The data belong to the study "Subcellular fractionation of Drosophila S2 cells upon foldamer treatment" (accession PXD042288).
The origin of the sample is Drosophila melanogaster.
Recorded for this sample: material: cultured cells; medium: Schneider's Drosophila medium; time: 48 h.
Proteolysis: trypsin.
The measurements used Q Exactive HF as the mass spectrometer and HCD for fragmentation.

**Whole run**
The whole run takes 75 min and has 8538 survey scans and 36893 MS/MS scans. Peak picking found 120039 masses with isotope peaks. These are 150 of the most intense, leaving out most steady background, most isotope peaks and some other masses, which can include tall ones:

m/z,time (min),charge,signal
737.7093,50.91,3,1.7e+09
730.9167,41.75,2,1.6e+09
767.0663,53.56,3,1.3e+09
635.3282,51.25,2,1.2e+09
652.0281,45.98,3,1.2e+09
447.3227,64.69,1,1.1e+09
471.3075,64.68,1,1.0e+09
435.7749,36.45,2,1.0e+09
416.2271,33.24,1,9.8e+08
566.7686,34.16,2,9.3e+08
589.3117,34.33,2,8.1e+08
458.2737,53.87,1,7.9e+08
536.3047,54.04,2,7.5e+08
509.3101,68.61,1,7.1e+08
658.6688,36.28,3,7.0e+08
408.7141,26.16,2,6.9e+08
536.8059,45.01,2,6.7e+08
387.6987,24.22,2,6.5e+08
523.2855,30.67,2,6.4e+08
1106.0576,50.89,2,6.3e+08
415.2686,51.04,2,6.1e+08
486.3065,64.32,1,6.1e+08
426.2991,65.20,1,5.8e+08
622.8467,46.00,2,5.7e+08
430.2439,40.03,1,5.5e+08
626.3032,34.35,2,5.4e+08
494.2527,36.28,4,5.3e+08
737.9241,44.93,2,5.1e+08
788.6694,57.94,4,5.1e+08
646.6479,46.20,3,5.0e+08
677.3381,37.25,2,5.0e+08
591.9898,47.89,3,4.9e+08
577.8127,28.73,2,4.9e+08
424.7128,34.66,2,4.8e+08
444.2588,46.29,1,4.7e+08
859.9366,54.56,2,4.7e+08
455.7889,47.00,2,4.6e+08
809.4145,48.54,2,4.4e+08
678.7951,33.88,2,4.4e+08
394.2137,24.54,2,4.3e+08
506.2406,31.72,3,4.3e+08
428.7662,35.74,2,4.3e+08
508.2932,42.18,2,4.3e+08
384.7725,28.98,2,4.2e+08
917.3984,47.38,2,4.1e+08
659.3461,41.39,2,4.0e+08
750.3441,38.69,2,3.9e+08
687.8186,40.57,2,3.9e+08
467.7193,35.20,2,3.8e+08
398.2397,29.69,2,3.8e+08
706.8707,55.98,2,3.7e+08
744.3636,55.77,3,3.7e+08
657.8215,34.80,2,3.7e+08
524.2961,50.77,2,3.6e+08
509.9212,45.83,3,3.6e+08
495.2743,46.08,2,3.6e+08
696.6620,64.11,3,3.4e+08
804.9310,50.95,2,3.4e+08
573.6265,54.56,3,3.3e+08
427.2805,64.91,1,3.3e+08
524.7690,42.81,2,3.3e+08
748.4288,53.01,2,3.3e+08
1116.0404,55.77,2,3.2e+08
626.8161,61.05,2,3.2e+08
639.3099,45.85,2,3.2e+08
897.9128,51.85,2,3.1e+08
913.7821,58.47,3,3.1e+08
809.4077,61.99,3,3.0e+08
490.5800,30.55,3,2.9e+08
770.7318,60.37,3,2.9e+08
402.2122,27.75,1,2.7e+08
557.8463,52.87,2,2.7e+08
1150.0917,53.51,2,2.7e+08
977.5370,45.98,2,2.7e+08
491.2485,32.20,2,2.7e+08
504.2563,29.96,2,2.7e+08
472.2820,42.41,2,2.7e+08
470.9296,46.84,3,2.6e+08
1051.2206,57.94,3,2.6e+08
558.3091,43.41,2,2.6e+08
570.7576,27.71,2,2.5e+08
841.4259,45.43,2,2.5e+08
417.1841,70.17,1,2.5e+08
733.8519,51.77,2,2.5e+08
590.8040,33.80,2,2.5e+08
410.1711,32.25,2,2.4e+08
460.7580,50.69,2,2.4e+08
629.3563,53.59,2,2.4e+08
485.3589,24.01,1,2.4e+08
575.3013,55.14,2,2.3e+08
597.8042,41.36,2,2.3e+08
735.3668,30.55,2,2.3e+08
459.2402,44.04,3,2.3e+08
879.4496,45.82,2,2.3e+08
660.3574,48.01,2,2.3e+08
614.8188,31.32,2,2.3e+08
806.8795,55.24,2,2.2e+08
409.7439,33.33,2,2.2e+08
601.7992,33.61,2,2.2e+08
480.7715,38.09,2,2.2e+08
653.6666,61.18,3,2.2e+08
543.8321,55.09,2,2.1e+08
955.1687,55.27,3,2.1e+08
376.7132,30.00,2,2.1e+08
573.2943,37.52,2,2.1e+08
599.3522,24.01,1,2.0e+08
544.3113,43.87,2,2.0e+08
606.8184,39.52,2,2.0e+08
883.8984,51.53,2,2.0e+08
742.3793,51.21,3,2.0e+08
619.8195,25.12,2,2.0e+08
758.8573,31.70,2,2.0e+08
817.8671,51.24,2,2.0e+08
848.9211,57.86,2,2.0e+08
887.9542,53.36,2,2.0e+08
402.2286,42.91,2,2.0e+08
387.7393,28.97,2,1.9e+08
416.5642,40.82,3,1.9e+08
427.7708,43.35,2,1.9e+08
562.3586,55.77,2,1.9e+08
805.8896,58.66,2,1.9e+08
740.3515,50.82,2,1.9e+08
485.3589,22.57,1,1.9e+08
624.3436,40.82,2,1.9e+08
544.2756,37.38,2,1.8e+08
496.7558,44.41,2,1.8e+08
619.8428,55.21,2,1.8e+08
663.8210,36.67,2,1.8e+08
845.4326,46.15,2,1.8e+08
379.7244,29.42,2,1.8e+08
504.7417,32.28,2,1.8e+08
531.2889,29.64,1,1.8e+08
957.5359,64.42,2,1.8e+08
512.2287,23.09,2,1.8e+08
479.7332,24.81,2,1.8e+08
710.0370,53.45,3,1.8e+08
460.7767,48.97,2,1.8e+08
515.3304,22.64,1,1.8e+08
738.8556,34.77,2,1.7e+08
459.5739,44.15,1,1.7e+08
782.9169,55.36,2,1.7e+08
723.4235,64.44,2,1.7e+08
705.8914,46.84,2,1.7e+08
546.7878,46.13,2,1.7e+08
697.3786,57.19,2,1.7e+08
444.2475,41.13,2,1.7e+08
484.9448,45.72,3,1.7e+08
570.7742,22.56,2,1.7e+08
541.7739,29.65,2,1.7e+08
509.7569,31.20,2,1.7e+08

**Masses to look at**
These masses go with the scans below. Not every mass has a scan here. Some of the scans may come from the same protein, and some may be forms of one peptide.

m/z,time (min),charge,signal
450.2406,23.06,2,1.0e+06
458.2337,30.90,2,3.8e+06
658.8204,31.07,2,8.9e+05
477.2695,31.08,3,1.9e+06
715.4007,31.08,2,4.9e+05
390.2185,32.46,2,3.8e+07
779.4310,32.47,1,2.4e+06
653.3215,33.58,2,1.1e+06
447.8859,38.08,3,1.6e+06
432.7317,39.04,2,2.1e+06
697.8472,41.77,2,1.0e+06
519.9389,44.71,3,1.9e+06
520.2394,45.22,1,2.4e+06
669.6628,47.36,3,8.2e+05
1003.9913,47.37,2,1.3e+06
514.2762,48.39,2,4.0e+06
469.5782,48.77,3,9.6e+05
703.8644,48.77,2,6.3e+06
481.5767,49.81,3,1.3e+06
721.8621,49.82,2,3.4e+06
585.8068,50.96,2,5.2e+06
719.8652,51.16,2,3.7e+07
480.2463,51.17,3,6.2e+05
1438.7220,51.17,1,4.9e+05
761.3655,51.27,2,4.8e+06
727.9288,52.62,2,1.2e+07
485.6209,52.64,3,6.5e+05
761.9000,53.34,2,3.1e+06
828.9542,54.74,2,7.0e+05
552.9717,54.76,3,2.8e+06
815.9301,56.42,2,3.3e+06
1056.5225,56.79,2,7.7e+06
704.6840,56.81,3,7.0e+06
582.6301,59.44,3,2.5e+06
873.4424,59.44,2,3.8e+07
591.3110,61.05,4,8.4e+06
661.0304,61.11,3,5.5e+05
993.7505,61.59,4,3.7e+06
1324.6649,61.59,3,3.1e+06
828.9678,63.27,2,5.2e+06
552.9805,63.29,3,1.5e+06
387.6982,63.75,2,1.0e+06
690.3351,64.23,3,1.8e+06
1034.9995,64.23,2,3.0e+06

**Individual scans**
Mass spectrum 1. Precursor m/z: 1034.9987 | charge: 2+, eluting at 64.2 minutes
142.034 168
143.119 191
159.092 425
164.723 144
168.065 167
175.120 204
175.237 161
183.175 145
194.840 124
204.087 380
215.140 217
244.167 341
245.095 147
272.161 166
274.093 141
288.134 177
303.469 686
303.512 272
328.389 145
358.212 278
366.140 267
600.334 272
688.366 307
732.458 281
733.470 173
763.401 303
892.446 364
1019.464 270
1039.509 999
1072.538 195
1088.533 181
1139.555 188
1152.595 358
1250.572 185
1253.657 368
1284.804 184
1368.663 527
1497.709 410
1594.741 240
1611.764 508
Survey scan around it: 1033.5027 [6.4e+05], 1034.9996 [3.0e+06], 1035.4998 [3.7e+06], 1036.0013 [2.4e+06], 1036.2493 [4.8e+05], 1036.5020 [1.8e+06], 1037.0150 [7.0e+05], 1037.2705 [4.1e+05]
Interpretation: GITWNEDTLFEYLENPK - 99%
Protein: Cytochrome c-2 (Cyt-c-p, P84029)
Fragment annotation: y2 244.167, y3 358.212, y5 600.334, y6 763.401, y7 892.446, y8 1039.509, y9 1152.595, y10 1253.657, y11 1368.663, y12 1497.709, y13 1611.764, b3 272.161, y13-NH3 1594.741, a2 143.119, internal IT 215.140, internal TW 288.134, immonium W 159.092

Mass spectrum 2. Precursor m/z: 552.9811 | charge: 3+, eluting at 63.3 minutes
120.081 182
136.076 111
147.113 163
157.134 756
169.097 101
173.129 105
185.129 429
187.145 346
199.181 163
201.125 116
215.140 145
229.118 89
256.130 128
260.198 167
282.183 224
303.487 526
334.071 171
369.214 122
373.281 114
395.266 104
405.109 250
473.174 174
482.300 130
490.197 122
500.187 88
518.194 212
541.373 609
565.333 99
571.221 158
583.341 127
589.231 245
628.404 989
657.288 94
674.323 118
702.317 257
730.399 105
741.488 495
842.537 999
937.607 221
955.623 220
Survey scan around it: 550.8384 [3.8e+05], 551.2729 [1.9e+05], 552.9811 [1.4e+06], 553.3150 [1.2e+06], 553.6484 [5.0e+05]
Interpretation: ALAGC[+58.0055]DLLTISPALLK - 90%
Protein: Probable transaldolase (Taldo, Q9W1G0)
Fragment annotation: y1 147.113, y2 260.198, y3 373.281, y3^2+ 187.145, y5 541.373, y6 628.404, y7 741.488, y8 842.537, y9 955.623, b2 185.129, b6 589.231, b7 702.317, y9-H2O 937.607, b6-H2O 571.221, a2 157.134, a7 674.323, internal PA 169.097, internal IS-CO 173.129, internal IS 201.125, internal LT 215.140, internal DL 229.118, internal SPA 256.130, internal PAL 282.183, internal GC[+58.0055]D 334.071, internal ISPA 369.214, internal PALL 395.266, internal AGC[+58.0055]D 405.109

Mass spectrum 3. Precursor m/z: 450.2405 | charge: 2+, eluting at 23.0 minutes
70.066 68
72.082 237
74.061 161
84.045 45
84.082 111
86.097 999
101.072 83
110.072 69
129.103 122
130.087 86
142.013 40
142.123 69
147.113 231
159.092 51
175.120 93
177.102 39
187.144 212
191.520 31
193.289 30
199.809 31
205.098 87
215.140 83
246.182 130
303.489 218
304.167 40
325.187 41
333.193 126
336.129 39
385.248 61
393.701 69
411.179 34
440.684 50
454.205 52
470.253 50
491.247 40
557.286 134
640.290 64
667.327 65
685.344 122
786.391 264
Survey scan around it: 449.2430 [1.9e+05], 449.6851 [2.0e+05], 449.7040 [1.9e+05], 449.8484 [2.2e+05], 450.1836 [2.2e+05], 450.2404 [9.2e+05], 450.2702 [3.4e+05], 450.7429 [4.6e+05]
Interpretation: ITQSHWK - 99%
Protein: NIF3-like protein 1 (anon-35F/36A, Q9NK57)
Fragment annotation: y1 147.113, y2 333.193, y3 470.253, y4 557.286, y5 685.344, y6 786.391, y6^2+ 393.701, b2 215.140, y1-H2O 129.103, y1-NH3 130.087, y5-H2O 667.327, b3-H2O 325.187, a2 187.144, internal SHW 411.179, internal TQSH 454.205, immonium T 74.061, immonium Q-NH3 84.045, immonium K-NH3 84.082, immonium L/I 86.097, immonium Q 101.072, immonium H 110.072, immonium W 159.092

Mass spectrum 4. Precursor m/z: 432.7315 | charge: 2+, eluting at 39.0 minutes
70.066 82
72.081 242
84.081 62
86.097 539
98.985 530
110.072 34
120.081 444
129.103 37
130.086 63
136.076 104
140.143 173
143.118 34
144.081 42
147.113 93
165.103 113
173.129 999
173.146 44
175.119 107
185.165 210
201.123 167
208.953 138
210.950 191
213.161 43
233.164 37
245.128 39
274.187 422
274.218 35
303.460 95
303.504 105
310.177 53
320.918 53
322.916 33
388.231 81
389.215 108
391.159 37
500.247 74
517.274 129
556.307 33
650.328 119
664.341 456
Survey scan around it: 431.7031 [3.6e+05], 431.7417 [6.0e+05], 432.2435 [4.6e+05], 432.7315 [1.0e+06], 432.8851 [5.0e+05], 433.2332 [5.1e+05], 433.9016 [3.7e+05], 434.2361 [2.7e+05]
Interpretation: SIFQDVR - 90%
Protein: GM12308p (CG32549-RA, D0IQG9)
Fragment annotation: y1 175.119, y2 274.187, y3 389.215, y4 517.274, y5 664.341, b2 201.123, y4-NH3 500.247, a2 173.129, internal FQD 391.159, immonium V 72.081, immonium L/I 86.097, immonium F 120.081

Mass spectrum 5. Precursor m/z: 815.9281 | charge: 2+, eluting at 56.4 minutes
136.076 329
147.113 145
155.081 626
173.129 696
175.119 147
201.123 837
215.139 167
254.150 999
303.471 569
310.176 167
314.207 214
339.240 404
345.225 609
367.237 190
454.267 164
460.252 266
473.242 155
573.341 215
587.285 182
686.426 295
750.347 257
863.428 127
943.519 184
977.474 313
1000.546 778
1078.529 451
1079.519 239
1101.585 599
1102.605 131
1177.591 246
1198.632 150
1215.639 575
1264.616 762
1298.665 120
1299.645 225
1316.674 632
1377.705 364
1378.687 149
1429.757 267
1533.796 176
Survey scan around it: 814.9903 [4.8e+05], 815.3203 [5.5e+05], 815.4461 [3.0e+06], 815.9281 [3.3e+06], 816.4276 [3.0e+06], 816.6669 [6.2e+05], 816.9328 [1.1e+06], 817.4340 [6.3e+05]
Interpretation: PGVISVTNIYNYYK - 99%
Protein: Probable transaldolase (Taldo, Q9W1G0)
Fragment annotation: y1 147.113, y2 310.176, y3 473.242, y4 587.285, y5 750.347, y6 863.428, y7 977.474, y8 1078.529, y9 1177.591, y10 1264.616, y11 1377.705, y13 1533.796, b2 155.081, b3 254.150, b4 367.237, b5 454.267, a4 339.240, internal IS-CO 173.129, internal IS 201.123, immonium Y 136.076

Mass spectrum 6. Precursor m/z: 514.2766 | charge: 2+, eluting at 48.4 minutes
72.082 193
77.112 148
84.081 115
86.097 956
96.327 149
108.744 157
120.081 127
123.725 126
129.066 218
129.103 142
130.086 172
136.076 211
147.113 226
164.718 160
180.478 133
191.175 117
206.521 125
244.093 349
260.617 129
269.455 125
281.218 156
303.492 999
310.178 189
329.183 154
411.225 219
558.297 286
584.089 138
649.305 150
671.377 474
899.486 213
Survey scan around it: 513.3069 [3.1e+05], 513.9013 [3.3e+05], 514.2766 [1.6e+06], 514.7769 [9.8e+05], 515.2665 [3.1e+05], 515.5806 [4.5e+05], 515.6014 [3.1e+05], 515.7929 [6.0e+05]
Interpretation: AGDLLFTYK - 99%
Protein: GM12308p (CG32549-RA, D0IQG9)
Fragment annotation: y1 147.113, y2 310.178, y3 411.225, y4 558.297, y5 671.377, y7 899.486, b2 129.066, b3 244.093, y1-H2O 129.103, y1-NH3 130.086, immonium K-NH3 84.081, immonium L/I 86.097, immonium F 120.081, immonium Y 136.076

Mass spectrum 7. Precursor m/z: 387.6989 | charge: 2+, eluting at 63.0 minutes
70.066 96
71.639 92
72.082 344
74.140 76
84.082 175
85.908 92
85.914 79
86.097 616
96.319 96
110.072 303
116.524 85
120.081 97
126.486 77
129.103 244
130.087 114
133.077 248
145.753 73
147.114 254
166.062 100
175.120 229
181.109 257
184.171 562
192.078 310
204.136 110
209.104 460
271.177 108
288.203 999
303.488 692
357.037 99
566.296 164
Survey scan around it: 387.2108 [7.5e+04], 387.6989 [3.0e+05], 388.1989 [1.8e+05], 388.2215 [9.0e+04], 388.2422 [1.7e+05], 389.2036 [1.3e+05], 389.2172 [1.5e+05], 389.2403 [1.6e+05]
Interpretation: no peptide assigned

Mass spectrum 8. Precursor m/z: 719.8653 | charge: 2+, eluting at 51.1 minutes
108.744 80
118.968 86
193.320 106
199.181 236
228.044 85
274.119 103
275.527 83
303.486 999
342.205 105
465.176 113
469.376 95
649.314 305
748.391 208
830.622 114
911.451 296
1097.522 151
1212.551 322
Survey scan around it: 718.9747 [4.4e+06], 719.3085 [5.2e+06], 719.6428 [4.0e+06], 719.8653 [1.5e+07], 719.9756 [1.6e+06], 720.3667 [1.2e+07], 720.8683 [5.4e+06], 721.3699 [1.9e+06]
Interpretation: ILDWYVANTDTK - 90%
Protein: Probable transaldolase (Taldo, Q9W1G0)
Fragment annotation: y6 649.314, y7 748.391, y8 911.451, y9 1097.522, y10 1212.551, b3 342.205, a2 199.181, internal DWY 465.176

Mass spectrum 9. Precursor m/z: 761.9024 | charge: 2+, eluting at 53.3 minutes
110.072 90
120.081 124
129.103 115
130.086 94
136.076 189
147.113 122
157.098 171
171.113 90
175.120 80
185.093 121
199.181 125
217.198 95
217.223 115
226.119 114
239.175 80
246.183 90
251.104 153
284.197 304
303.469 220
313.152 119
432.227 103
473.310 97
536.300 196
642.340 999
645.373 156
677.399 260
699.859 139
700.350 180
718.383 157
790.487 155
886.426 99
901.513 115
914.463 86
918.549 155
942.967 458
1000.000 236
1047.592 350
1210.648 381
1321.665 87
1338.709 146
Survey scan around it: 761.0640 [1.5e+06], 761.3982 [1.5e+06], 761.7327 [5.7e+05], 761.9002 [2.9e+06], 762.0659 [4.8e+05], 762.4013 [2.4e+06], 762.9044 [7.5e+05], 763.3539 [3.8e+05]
Interpretation: SPQYEQLGFNLVK - 99%
Protein: GM12308p (CG32549-RA, D0IQG9)
Fragment annotation: y1 147.113, y2 246.183, y4 473.310, y6 677.399, y7 790.487, y8 918.549, y9 1047.592, y10 1210.648, y11 1338.709, y12^2+ 718.383, b2 185.093, b3 313.152, y1-H2O 129.103, y1-NH3 130.086, y8-NH3 901.513, a2 157.098, internal LG 171.113, internal PQ 226.119, internal LGFN 432.227, immonium F 120.081, immonium Y 136.076

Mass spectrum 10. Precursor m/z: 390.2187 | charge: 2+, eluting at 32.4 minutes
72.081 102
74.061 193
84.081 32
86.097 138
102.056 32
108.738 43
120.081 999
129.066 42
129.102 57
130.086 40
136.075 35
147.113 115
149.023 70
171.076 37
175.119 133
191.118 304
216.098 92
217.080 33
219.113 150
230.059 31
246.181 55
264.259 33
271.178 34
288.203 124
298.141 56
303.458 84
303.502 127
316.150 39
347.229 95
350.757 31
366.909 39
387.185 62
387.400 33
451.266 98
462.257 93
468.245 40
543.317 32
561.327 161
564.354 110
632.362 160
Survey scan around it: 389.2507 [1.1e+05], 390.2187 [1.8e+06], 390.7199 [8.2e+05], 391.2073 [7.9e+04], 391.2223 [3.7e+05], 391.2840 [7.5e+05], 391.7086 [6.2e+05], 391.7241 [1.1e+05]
Interpretation: FAVDTVK - 99%
Protein: Probable transaldolase (Taldo, Q9W1G0)
Fragment annotation: y1 147.113, y2 246.181, y3 347.229, y4 462.257, y5 561.327, y6 632.362, b2 219.113, y1-H2O 129.102, y1-NH3 130.086, y5-H2O 543.317, a2 191.118, internal DT 217.080, internal VDT-H2O 298.141, internal VDT 316.150, internal AVDT 387.185, immonium V 72.081, immonium T 74.061, immonium K-NH3 84.081, immonium F 120.081

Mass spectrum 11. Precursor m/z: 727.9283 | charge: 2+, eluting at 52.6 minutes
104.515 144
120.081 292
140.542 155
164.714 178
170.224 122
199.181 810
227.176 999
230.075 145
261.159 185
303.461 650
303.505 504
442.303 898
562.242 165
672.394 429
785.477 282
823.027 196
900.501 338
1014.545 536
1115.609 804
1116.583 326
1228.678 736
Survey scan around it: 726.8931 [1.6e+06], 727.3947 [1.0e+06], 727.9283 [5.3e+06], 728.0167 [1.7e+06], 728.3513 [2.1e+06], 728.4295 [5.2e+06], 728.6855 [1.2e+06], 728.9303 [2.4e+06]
Interpretation: ILLTNDLTEPVVK - 99%
Protein: NIF3-like protein 1 (anon-35F/36A, Q9NK57)
Fragment annotation: y4 442.303, y6 672.394, y7 785.477, y8 900.501, y9 1014.545, y11 1228.678, b2 227.176, a2 199.181, internal ND 230.075

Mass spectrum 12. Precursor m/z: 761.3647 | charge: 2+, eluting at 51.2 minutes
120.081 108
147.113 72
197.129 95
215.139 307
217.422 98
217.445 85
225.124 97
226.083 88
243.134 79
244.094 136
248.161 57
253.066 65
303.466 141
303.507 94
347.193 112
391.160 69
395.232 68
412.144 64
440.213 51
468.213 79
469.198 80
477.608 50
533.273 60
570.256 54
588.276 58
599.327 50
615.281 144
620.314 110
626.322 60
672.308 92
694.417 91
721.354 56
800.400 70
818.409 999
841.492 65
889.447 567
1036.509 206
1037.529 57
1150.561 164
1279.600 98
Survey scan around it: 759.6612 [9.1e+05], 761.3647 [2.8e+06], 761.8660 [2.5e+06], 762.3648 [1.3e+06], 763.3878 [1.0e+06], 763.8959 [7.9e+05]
Interpretation: ELENFAPTSWAEK - 99%
Protein: NIF3-like protein 1 (anon-35F/36A, Q9NK57)
Fragment annotation: y1 147.113, y3 347.193, y4 533.273, y5 620.314, y6 721.354, y7 818.409, y8 889.447, y9 1036.509, y10 1150.561, y11 1279.600, b2 243.134, y7-H2O 800.400, b2-H2O 225.124, b4-H2O 468.213, b4-NH3 469.198, b5-H2O 615.281, a2 215.139, internal EN-H2O 226.083, internal EN 244.094, internal ENF 391.160, immonium F 120.081

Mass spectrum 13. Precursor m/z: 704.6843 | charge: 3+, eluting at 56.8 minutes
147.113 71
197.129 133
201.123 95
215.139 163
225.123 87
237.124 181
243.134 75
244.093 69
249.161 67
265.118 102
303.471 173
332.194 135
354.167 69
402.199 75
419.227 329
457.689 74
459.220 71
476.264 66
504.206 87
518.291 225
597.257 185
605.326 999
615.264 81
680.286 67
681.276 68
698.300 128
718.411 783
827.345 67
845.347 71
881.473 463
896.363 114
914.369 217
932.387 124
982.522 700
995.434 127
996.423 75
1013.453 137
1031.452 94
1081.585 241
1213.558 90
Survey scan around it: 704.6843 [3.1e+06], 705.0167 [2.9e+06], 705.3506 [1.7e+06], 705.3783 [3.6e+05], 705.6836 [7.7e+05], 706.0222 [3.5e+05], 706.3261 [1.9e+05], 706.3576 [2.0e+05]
Interpretation: ELENETESVVTYLSVSNAK - 99%
Protein: Probable transaldolase (Taldo, Q9W1G0)
Fragment annotation: y1 147.113, y3 332.194, y4 419.227, y5 518.291, y6 605.326, y7 718.411, y8 881.473, y9 982.522, y10 1081.585, b2 243.134, b5 615.264, b7 845.347, b8 932.387, b9 1031.452, y2-NH3 201.123, y4-NH3 402.199, b2-H2O 225.123, b3-H2O 354.167, b5-H2O 597.257, b6-H2O 698.300, b7-H2O 827.345, b8-H2O 914.369, b9-H2O 1013.453, b11-H2O 1213.558, a2 215.139, internal TY-CO 237.124, internal EN 244.093, internal TY 265.118

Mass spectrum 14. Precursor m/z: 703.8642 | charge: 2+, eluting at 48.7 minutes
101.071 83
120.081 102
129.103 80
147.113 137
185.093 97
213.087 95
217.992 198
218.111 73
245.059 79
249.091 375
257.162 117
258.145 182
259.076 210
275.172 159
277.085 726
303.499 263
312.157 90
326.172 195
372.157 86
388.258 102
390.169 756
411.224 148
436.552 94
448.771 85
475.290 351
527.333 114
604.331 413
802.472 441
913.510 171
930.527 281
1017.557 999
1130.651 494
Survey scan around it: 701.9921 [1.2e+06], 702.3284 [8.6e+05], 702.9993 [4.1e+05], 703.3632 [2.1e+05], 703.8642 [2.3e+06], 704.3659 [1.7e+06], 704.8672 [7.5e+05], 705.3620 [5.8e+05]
Interpretation: M(+15.99)ELSQVVESLQK - 99%
Protein: NIF3-like protein 1 (anon-35F/36A, Q9NK57)
Fragment annotation: y1 147.113, y2 275.172, y3 388.258, y4 475.290, y5 604.331, y7 802.472, y8 930.527, y9 1017.557, y10 1130.651, b2 277.085, b3 390.169, y1-H2O 129.103, y2-H2O 257.162, y2-NH3 258.145, b2-CH4SO 213.087, b2-H2O 259.076, b3-CH4SO 326.172, b3-H2O 372.157, a2 249.091, immonium Q 101.071

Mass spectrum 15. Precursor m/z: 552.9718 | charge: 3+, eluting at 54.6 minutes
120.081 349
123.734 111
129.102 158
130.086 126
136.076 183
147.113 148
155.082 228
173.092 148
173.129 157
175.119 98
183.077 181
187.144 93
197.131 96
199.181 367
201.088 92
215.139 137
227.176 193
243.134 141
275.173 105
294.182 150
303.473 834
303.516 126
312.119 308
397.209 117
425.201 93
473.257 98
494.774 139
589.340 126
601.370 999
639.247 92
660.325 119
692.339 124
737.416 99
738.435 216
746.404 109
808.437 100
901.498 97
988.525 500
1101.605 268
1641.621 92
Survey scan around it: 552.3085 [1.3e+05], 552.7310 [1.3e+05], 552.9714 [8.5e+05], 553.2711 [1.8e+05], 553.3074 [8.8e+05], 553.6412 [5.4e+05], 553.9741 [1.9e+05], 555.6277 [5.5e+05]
Interpretation: EAELIISYHPPIFK - 99%
Protein: NIF3-like protein 1 (anon-35F/36A, Q9NK57)
Fragment annotation: y1 147.113, y2 294.182, y5 601.370, y6 738.435, y7 901.498, y8 988.525, y8^2+ 494.774, y9 1101.605, b2 201.088, y1-H2O 129.102, y1-NH3 130.086, b2-H2O 183.077, b3-H2O 312.119, b4-H2O 425.201, a2 173.092, internal LI-CO 199.181, internal EL-CO 215.139, internal LI 227.176, internal EL 243.134, immonium F 120.081, immonium Y 136.076

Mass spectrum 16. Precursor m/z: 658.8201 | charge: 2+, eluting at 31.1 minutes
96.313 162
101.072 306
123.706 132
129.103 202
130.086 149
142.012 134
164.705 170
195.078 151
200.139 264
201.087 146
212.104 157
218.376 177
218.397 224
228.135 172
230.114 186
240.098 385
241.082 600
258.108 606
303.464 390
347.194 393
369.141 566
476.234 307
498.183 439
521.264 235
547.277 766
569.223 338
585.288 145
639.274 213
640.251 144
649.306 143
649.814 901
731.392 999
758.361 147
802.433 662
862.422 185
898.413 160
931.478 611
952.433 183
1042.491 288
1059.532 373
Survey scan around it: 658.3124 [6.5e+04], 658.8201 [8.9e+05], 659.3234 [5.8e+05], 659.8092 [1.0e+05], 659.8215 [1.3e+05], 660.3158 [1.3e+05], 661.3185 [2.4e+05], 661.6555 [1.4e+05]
Interpretation: QEQEAALAEAEK - 99%
Protein: LP03547p (Srlp, Q9VG69)
Fragment annotation: y3 347.194, y4 476.234, y5 547.277, y7 731.392, y8 802.433, y9 931.478, y10 1059.532, b2 258.108, y1-H2O 129.103, y1-NH3 130.086, y10-NH3 1042.491, y10-H2O^2+ 521.264, b2-H2O 240.098, b2-NH3 241.082, b3-NH3 369.141, b4-NH3 498.183, b5-NH3 569.223, b6-H2O 639.274, b6-NH3 640.251, b9-H2O 952.433, a1 101.072, a2 230.114, precursor-H2O^2+ 649.814, internal EA 201.087

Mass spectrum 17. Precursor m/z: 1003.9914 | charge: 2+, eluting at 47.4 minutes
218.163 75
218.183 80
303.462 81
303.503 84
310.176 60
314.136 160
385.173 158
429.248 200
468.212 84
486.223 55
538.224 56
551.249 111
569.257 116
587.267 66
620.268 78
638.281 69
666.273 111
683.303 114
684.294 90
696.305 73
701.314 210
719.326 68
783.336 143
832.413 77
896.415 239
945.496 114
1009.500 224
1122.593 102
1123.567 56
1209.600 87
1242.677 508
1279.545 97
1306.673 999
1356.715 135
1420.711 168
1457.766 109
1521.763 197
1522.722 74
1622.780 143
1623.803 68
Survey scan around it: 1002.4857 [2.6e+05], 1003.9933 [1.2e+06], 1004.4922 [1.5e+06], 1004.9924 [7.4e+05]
Interpretation: PTDATTNPSLILSASSM(+15.99)ER - 99%
Protein: Probable transaldolase (Taldo, Q9W1G0)
Fragment annotation: y4 538.224, y6 696.305, y7 783.336, y8 896.415, y9 1009.500, y10 1122.593, y11 1209.600, y12 1306.673, y13 1420.711, y14 1521.763, y15 1622.780, b3 314.136, b4 385.173, b5 486.223, b6 587.267, b7 701.314, y12-CH4SO 1242.677, y13-CH4SO 1356.715, y14-CH4SO 1457.766, b5-H2O 468.212, b6-H2O 569.257, b7-H2O 683.303, b7-NH3 684.294

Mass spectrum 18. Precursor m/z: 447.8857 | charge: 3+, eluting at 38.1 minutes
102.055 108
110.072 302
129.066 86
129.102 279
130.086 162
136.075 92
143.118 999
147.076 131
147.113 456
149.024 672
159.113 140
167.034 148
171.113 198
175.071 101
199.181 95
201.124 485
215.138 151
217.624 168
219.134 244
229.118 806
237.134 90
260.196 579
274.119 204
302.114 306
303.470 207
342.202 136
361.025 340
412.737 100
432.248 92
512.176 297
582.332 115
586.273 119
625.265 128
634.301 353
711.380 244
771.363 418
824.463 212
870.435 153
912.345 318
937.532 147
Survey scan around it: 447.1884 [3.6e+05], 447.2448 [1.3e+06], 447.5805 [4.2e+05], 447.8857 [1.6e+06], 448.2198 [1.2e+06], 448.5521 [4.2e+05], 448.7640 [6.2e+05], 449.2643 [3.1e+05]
Interpretation: AVDWVHSDGDLK - 99%
Protein: GM12308p (CG32549-RA, D0IQG9)
Fragment annotation: y1 147.113, y2 260.196, y4 432.248, y6 634.301, y7 771.363, y8 870.435, y10^2+ 586.273, b2 171.113, y1-H2O 129.102, y1-NH3 130.086, a2 143.118, immonium H 110.072

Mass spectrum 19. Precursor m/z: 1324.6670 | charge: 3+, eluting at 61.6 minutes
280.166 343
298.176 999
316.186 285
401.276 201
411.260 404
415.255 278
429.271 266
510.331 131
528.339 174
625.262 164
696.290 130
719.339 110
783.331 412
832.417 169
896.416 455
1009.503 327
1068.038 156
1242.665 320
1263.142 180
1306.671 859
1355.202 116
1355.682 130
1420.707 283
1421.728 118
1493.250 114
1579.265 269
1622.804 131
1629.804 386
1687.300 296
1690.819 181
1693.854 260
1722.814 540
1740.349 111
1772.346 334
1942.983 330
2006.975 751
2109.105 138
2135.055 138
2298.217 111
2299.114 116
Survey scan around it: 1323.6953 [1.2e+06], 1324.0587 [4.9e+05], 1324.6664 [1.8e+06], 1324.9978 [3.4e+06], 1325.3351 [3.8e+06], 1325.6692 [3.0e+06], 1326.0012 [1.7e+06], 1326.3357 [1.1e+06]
Against scan 17, the neutral mass is about 1965.01 Da heavier. The peaks in common include that scan's y6, y7, y8, y9, y12, y13 and y15.
Interpretation: ITTIVADTGDFEAINIYKPTDATTNPSLILSASSM(+15.99)ER - 99%
Protein: Probable transaldolase (Taldo, Q9W1G0)
Fragment annotation: y5 625.262, y6 696.290, y7 783.331, y8 896.416, y9 1009.503, y12 1306.671, y13 1420.707, y15 1622.804, y16 1693.854, y19 2006.975, y20 2135.055, y20^2+ 1068.038, y23^2+ 1263.142, y25^2+ 1355.202, y27^2+ 1493.250, y29^2+ 1579.265, y30^2+ 1629.804, y31^2+ 1687.300, y32^2+ 1722.814, y33^2+ 1772.346, b3 316.186, b4 429.271, b5 528.339, y8-CH4SO 832.417, y12-CH4SO 1242.665, y19-CH4SO 1942.983, b3-H2O 298.176, b4-H2O 411.260, b5-H2O 510.331, a4 401.276, internal TTIV 415.255

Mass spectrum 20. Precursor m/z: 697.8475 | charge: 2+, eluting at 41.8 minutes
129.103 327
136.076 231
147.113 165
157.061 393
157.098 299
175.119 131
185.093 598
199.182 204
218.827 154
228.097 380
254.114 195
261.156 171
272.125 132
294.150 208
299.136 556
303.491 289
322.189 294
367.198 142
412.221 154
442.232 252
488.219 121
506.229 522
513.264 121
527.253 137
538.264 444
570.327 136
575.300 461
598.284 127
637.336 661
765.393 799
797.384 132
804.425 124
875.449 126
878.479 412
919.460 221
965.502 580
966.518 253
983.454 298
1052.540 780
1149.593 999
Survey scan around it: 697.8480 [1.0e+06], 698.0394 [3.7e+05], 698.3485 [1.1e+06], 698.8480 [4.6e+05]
Interpretation: SSAPSSLQVSEFR - 99%
Protein: Threonylcarbamoyl-AMP synthase (Tcs1, Q8SYJ9)
Fragment annotation: y1 175.119, y2 322.189, y4 538.264, y5 637.336, y6 765.393, y7 878.479, y8 965.502, y9 1052.540, y10 1149.593, y10^2+ 575.300, b2-H2O 157.061, b3-H2O 228.097, internal PS-CO 157.098, internal PS 185.093, internal PSS-H2O 254.114, internal PSS 272.125

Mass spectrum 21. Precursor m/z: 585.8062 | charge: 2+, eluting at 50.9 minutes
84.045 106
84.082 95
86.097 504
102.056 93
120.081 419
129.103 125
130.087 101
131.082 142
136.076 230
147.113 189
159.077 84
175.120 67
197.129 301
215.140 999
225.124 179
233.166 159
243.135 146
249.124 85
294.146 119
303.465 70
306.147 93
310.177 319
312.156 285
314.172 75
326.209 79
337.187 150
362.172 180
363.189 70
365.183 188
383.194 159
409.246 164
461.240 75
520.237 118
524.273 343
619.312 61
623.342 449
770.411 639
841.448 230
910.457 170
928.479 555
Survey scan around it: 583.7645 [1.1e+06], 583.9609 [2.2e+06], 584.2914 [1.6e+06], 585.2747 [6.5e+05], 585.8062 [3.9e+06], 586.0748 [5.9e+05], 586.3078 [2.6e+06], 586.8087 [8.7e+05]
Interpretation: ELSAFVDVYK - 99%
Protein: NIF3-like protein 1 (anon-35F/36A, Q9NK57)
Fragment annotation: y1 147.113, y2 310.177, y3 409.246, y4 524.273, y5 623.342, y6 770.411, y7 841.448, y8 928.479, b2 243.135, y1-H2O 129.103, y1-NH3 130.087, b2-H2O 225.124, b3-H2O 312.156, b4-H2O 383.194, a1 102.056, a2 215.140, internal SA-CO 131.082, internal SA 159.077, internal SAF 306.147, internal VDV 314.172, internal FVD 362.172, internal FVDV 461.240, immonium E-H2O 84.045, immonium K-NH3 84.082, immonium L/I 86.097, immonium F 120.081, immonium Y 136.076

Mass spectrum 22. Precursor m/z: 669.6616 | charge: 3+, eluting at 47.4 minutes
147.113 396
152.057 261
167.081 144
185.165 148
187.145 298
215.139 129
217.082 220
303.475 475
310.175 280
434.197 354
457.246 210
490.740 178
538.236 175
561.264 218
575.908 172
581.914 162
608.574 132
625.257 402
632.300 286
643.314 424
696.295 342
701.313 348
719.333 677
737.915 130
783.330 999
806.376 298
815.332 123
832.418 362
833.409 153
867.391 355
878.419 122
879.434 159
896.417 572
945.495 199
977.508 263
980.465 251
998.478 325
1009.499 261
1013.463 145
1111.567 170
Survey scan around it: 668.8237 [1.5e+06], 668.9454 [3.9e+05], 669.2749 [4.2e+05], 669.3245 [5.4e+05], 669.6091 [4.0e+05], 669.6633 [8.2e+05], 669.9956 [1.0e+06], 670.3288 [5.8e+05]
The same neutral mass as scan 17, in a different charge state and at about the same time. Shared peaks include that scan's b7, y4, y6, y7, y8 and y9.
Interpretation: PTDATTNPSLILSASSM(+15.99)ER - 90%
Protein: Probable transaldolase (Taldo, Q9W1G0)
Fragment annotation: y4 538.236, y5 625.257, y6 696.295, y7 783.330, y8 896.417, y9 1009.499, b7 701.313, b10 998.478, b11 1111.567, y5-CH4SO 561.264, y6-CH4SO 632.300, y7-CH4SO 719.333, y8-CH4SO 832.418, y8-H2O 878.419, y9-CH4SO 945.495, b9-H2O 867.391, b10-H2O 980.465

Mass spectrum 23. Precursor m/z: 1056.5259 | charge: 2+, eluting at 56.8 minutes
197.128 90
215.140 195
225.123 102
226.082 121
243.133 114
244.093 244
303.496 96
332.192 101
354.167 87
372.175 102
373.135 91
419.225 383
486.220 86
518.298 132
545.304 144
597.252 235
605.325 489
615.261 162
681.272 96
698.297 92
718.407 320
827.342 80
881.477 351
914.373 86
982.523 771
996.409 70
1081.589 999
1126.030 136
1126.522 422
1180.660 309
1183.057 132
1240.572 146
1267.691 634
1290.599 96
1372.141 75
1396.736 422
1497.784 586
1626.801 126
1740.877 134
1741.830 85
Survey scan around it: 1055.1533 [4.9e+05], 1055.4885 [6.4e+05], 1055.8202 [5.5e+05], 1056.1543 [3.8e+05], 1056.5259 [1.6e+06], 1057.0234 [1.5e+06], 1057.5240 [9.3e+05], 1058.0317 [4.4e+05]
Same neutral mass as scan 13, in a different charge state and at about the same time. Recurring here: scan 13's y3, y4, y5, y6, y7, y8, y9 and y10.
Interpretation: ELENETESVVTYLSVSNAK - 99%
Protein: Probable transaldolase (Taldo, Q9W1G0)
Fragment annotation: y3 332.192, y4 419.225, y5 518.298, y6 605.325, y7 718.407, y8 881.477, y9 982.523, y10 1081.589, y11 1180.660, y12 1267.691, y13 1396.736, y14 1497.784, y15 1626.801, y16 1740.877, b2 243.133, b3 372.175, b4 486.220, b5 615.261, b2-H2O 225.123, b3-H2O 354.167, b5-H2O 597.252, b6-H2O 698.297, b7-H2O 827.342, b8-H2O 914.373, a2 215.140, internal EN-H2O 226.082, internal EN 244.093, internal ENE 373.135

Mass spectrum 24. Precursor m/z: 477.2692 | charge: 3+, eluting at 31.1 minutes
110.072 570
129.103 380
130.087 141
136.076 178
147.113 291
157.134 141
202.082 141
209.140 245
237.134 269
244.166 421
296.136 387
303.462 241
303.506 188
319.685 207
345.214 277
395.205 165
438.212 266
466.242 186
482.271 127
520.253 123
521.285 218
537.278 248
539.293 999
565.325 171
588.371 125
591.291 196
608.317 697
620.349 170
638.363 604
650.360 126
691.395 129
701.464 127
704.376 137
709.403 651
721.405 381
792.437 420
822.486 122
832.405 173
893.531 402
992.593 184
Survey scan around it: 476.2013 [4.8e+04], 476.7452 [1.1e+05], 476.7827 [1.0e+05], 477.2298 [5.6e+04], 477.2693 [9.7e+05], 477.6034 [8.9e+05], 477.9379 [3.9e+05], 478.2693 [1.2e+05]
Interpretation: NSVHVALAVGHTPK - 99%
Protein: NIF3-like protein 1 (anon-35F/36A, Q9NK57)
Fragment annotation: y1 147.113, y2 244.166, y3 345.214, y4 482.271, y5 539.293, y6 638.363, y6^2+ 319.685, y7 709.403, y8 822.486, y9 893.531, y10 992.593, y11^2+ 565.325, b2 202.082, b4 438.212, b5 537.278, b6 608.317, b7 721.405, b8 792.437, y1-H2O 129.103, y1-NH3 130.087, y5-H2O 521.285, y6-H2O 620.349, y7-H2O 691.395, b5-NH3 520.253, b6-NH3 591.291, b7-NH3 704.376, internal VH-CO 209.140, internal VH 237.134, internal GHT 296.136, internal VGHT 395.205, immonium H 110.072

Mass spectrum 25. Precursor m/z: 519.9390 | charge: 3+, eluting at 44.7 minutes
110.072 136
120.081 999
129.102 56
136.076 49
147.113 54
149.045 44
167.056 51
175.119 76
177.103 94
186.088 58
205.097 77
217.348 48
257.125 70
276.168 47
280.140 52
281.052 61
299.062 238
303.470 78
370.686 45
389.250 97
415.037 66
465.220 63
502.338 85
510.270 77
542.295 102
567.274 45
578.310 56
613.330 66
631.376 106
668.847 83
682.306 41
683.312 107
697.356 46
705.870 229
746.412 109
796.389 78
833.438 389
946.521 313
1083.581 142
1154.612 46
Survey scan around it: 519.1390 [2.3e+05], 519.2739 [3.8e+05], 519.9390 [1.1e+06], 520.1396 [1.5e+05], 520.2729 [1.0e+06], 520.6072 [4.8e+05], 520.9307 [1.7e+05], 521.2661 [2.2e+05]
Interpretation: FGQAAHLSDELLTR - 99%
Protein: Threonylcarbamoyl-AMP synthase (Tcs1, Q8SYJ9)
Fragment annotation: y1 175.119, y2 276.168, y3 389.250, y4 502.338, y5 631.376, y6 746.412, y7 833.438, y8 946.521, y9 1083.581, y9^2+ 542.295, y10 1154.612, y11^2+ 613.330, y13^2+ 705.870, b2 205.097, y12-NH3^2+ 668.847, y13-NH3^2+ 697.356, a2 177.103, internal GQ 186.088, internal GQA 257.125, internal AAH 280.140, immonium H 110.072, immonium F 120.081

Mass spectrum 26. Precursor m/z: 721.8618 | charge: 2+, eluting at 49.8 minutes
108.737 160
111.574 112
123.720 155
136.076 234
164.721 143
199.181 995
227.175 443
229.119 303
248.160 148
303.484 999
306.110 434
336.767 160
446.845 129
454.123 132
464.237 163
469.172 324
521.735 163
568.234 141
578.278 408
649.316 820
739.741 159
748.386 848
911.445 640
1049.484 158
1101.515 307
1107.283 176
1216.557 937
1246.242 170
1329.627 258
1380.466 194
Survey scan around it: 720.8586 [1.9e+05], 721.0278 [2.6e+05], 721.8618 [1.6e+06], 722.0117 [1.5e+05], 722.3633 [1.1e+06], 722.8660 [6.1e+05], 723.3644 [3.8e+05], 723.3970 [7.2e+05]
Compared with scan 8, this peptide measures about 3.99 Da heavier. The peaks in common include that scan's y6, y7 and y8. Moved by the same mass: scan 8's y9 to 1101.515, y10 to 1216.557.
Interpretation: ILDW(+3.99)YVANTDTK - 90%
Protein: Probable transaldolase (Taldo, Q9W1G0)
Fragment annotation: y2 248.160, y4 464.237, y5 578.278, y6 649.316, y7 748.386, y8 911.445, y9 1101.515, y10 1216.557, y11 1329.627, b2 227.175, a2 199.181, internal LD 229.119, internal DW(+3.99) 306.110, internal DW(+3.99)Y 469.172, immonium Y 136.076

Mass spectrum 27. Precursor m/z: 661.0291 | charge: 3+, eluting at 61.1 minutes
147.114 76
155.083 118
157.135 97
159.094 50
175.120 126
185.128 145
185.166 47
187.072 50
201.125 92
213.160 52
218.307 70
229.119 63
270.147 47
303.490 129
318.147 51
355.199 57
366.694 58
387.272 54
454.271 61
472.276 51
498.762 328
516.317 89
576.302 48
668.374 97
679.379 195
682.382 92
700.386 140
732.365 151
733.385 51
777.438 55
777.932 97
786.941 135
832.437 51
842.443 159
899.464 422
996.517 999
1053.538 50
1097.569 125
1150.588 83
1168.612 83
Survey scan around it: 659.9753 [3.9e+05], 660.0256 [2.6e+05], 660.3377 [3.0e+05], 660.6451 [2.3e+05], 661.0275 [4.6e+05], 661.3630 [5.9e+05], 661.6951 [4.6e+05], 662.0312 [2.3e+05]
Interpretation: LASTVIDLATPGYYEIVR - 99%
Protein: Threonylcarbamoyl-AMP synthase (Tcs1, Q8SYJ9)
Fragment annotation: y1 175.120, y3 387.272, y4 516.317, y5 679.379, y6 842.443, y7 899.464, y8 996.517, y8^2+ 498.762, y9 1097.569, y10 1168.612, b2 185.128, b5 472.276, b7 700.386, y10-H2O 1150.588, b4-H2O 355.199, b5-H2O 454.271, b7-H2O 682.382, a2 157.135, internal PG 155.083, internal VI-CO 185.166, internal TV 201.125, internal VI 213.160, internal ID 229.119, internal ATP 270.147, internal PGY 318.147

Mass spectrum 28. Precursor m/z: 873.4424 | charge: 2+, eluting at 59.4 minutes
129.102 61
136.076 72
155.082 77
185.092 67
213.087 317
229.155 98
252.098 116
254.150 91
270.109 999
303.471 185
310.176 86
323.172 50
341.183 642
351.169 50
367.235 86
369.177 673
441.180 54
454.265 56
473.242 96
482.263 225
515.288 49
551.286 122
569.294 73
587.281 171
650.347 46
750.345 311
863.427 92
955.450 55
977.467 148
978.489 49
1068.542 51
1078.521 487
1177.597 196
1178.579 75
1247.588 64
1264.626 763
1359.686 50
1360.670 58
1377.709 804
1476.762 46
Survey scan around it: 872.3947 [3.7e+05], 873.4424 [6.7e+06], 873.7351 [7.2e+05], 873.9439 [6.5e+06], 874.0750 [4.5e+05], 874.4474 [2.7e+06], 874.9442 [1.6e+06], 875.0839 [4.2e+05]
Compared with scan 5, this peptide measures about 115.03 Da heavier. Shared peaks include that scan's y4, y5, y6, y7, y8, y9, y10 and y11. Shifted by that mass: that scan's b2 to 270.109 (b3 here), b3 to 369.177 (b4 here), b4 to 482.263 (b5 here), b5 to 569.294 (b6 here).
Interpretation: DPGVISVTNIYNYYK - 99%
Protein: Probable transaldolase (Taldo, Q9W1G0)
Fragment annotation: y2 310.176, y3 473.242, y4 587.281, y5 750.345, y6 863.427, y7 977.467, y8 1078.521, y9 1177.597, y10 1264.626, y11 1377.709, y12 1476.762, b2 213.087, b3 270.109, b4 369.177, b5 482.263, b6 569.294, y1-H2O 129.102, y10-NH3 1247.588, y11-H2O 1359.686, y11-NH3 1360.670, b3-H2O 252.098, b4-H2O 351.169, b6-H2O 551.286, b7-H2O 650.347, a2 185.092, a4 341.183, a5 454.265, internal PG 155.082, internal PGV 254.150, internal PGVI 367.235, internal YNY 441.180, immonium Y 136.076

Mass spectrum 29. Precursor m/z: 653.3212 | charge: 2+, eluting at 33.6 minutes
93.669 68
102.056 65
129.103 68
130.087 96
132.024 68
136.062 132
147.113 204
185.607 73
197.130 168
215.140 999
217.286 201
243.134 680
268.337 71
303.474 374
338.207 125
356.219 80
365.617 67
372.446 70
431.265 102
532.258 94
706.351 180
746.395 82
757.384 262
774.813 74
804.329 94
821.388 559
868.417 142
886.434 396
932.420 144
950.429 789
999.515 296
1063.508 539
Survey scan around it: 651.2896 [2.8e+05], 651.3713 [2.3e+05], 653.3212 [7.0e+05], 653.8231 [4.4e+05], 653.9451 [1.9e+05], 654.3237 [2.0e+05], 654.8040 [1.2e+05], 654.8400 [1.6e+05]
Interpretation: EIIEDM(+15.99)QNGIK - 99%
Protein: LP03547p (Srlp, Q9VG69)
Fragment annotation: y1 147.113, y4 431.265, y6 706.351, y7 821.388, y8 950.429, y9 1063.508, y9^2+ 532.258, b2 243.134, b3 356.219, y1-H2O 129.103, y1-NH3 130.087, y7-CH4SO 757.384, y8-CH4SO 886.434, y8-H2O 932.420, y9-CH4SO 999.515, b3-H2O 338.207, a1 102.056, a2 215.140

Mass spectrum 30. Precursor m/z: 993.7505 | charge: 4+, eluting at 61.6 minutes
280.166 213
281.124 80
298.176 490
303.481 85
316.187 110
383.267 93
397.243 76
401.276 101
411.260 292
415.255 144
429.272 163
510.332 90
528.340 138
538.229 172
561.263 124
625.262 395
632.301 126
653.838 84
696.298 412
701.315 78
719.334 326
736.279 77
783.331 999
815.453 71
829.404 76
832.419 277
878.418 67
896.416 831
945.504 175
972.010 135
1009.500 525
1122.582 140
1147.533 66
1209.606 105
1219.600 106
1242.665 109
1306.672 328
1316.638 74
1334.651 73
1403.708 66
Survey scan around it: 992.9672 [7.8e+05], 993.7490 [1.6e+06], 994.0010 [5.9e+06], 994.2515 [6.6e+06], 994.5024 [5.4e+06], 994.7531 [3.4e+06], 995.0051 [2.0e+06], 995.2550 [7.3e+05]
Same neutral mass as scan 19, in a different charge state and at about the same time. The peaks in common include scan 19's b4, b5, y5, y6, y7, y8, y9 and y12.
Interpretation: ITTIVADTGDFEAINIYKPTDATTNPSLILSASSM(+15.99)ER - 90%
Protein: Probable transaldolase (Taldo, Q9W1G0)
Fragment annotation: y4 538.229, y5 625.262, y6 696.298, y7 783.331, y8 896.416, y9 1009.500, y10 1122.582, y11 1209.606, y12 1306.672, y12^2+ 653.838, y34^3+ 1219.600, b3 316.187, b4 429.272, b5 528.340, b8 815.453, b13 1334.651, y5-CH4SO 561.263, y6-CH4SO 632.301, y7-CH4SO 719.334, y8-CH4SO 832.419, y9-CH4SO 945.504, y12-CH4SO 1242.665, b3-H2O 298.176, b4-H2O 411.260, b5-H2O 510.332, b13-H2O 1316.638, a4 401.276, internal TTIV 415.255

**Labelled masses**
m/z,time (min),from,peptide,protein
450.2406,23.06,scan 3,ITQSHWK,anon-35F/36A
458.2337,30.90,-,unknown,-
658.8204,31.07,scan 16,QEQEAALAEAEK,Srlp
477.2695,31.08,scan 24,NSVHVALAVGHTPK,anon-35F/36A
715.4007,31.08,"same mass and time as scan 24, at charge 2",NSVHVALAVGHTPK,anon-35F/36A
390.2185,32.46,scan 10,FAVDTVK,Taldo
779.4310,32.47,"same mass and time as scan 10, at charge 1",FAVDTVK,Taldo
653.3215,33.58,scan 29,EIIEDM(+15.99)QNGIK,Srlp
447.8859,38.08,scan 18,AVDWVHSDGDLK,GM12308p (D0IQG9)
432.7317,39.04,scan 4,SIFQDVR,GM12308p (D0IQG9)
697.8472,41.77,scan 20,SSAPSSLQVSEFR,Tcs1
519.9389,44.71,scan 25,FGQAAHLSDELLTR,Tcs1
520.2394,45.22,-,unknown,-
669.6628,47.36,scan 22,PTDATTNPSLILSASSM(+15.99)ER,Taldo
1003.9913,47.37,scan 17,PTDATTNPSLILSASSM(+15.99)ER,Taldo
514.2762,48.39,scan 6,AGDLLFTYK,GM12308p (D0IQG9)
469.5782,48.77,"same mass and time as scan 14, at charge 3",M(+15.99)ELSQVVESLQK,anon-35F/36A
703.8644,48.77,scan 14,M(+15.99)ELSQVVESLQK,anon-35F/36A
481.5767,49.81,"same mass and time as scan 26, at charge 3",ILDW(+3.99)YVANTDTK,Taldo
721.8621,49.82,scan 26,ILDW(+3.99)YVANTDTK,Taldo
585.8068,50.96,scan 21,ELSAFVDVYK,anon-35F/36A
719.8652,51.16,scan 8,ILDWYVANTDTK,Taldo
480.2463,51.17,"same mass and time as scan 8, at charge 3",ILDWYVANTDTK,Taldo
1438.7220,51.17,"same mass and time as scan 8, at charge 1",ILDWYVANTDTK,Taldo
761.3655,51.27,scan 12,ELENFAPTSWAEK,anon-35F/36A
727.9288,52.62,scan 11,ILLTNDLTEPVVK,anon-35F/36A
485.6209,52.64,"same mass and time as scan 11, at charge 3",ILLTNDLTEPVVK,anon-35F/36A
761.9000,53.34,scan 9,SPQYEQLGFNLVK,GM12308p (D0IQG9)
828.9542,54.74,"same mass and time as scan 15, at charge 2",EAELIISYHPPIFK,anon-35F/36A
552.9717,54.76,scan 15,EAELIISYHPPIFK,anon-35F/36A
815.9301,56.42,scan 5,PGVISVTNIYNYYK,Taldo
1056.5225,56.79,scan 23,ELENETESVVTYLSVSNAK,Taldo
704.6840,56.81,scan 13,ELENETESVVTYLSVSNAK,Taldo
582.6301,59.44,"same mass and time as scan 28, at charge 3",DPGVISVTNIYNYYK,Taldo
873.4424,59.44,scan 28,DPGVISVTNIYNYYK,Taldo
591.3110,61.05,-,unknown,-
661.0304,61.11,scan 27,LASTVIDLATPGYYEIVR,Tcs1
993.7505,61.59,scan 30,ITTIVADTGDFEAINIYKPTDATTNPSLILSASSM(+15.99)ER,Taldo
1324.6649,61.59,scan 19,ITTIVADTGDFEAINIYKPTDATTNPSLILSASSM(+15.99)ER,Taldo
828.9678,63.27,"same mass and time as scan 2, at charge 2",ALAGC[+58.0055]DLLTISPALLK,Taldo
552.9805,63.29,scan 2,ALAGC[+58.0055]DLLTISPALLK,Taldo
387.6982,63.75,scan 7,unknown,-
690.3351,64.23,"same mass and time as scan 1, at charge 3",GITWNEDTLFEYLENPK,Cyt-c-p
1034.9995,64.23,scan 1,GITWNEDTLFEYLENPK,Cyt-c-p

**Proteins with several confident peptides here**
- Scans 2, 5, 8, 10, 13, 17, 19, 22, 23, 26, 28 and 30: 8 peptides of Probable transaldolase (Taldo, Q9W1G0). These scans cover residues 21-57, 193-204, 211-225, 246-280 and 315-321 of its 331 residues.
- Scans 3, 11, 12, 14, 15, 21 and 24: 7 peptides of NIF3-like protein 1 (anon-35F/36A, Q9NK57). These scans cover residues 19-31, 50-62, 68-81, 86-92, 156-167, 171-184 and 279-288 of its 292 residues.
- Scans 4, 6, 9 and 18: 4 peptides of GM12308p (CG32549-RA, D0IQG9). These scans cover residues 190-202, 314-329 and 331-342 of its 715 residues.
- Scans 16 and 29: 2 peptides of LP03547p (Srlp, Q9VG69). These scans cover residues 282-292 and 333-344 of its 378 residues.
- Scans 20, 25 and 27: 3 peptides of Threonylcarbamoyl-AMP synthase (Tcs1, Q8SYJ9). These scans cover residues 102-115, 173-185 and 208-225 of its 248 residues.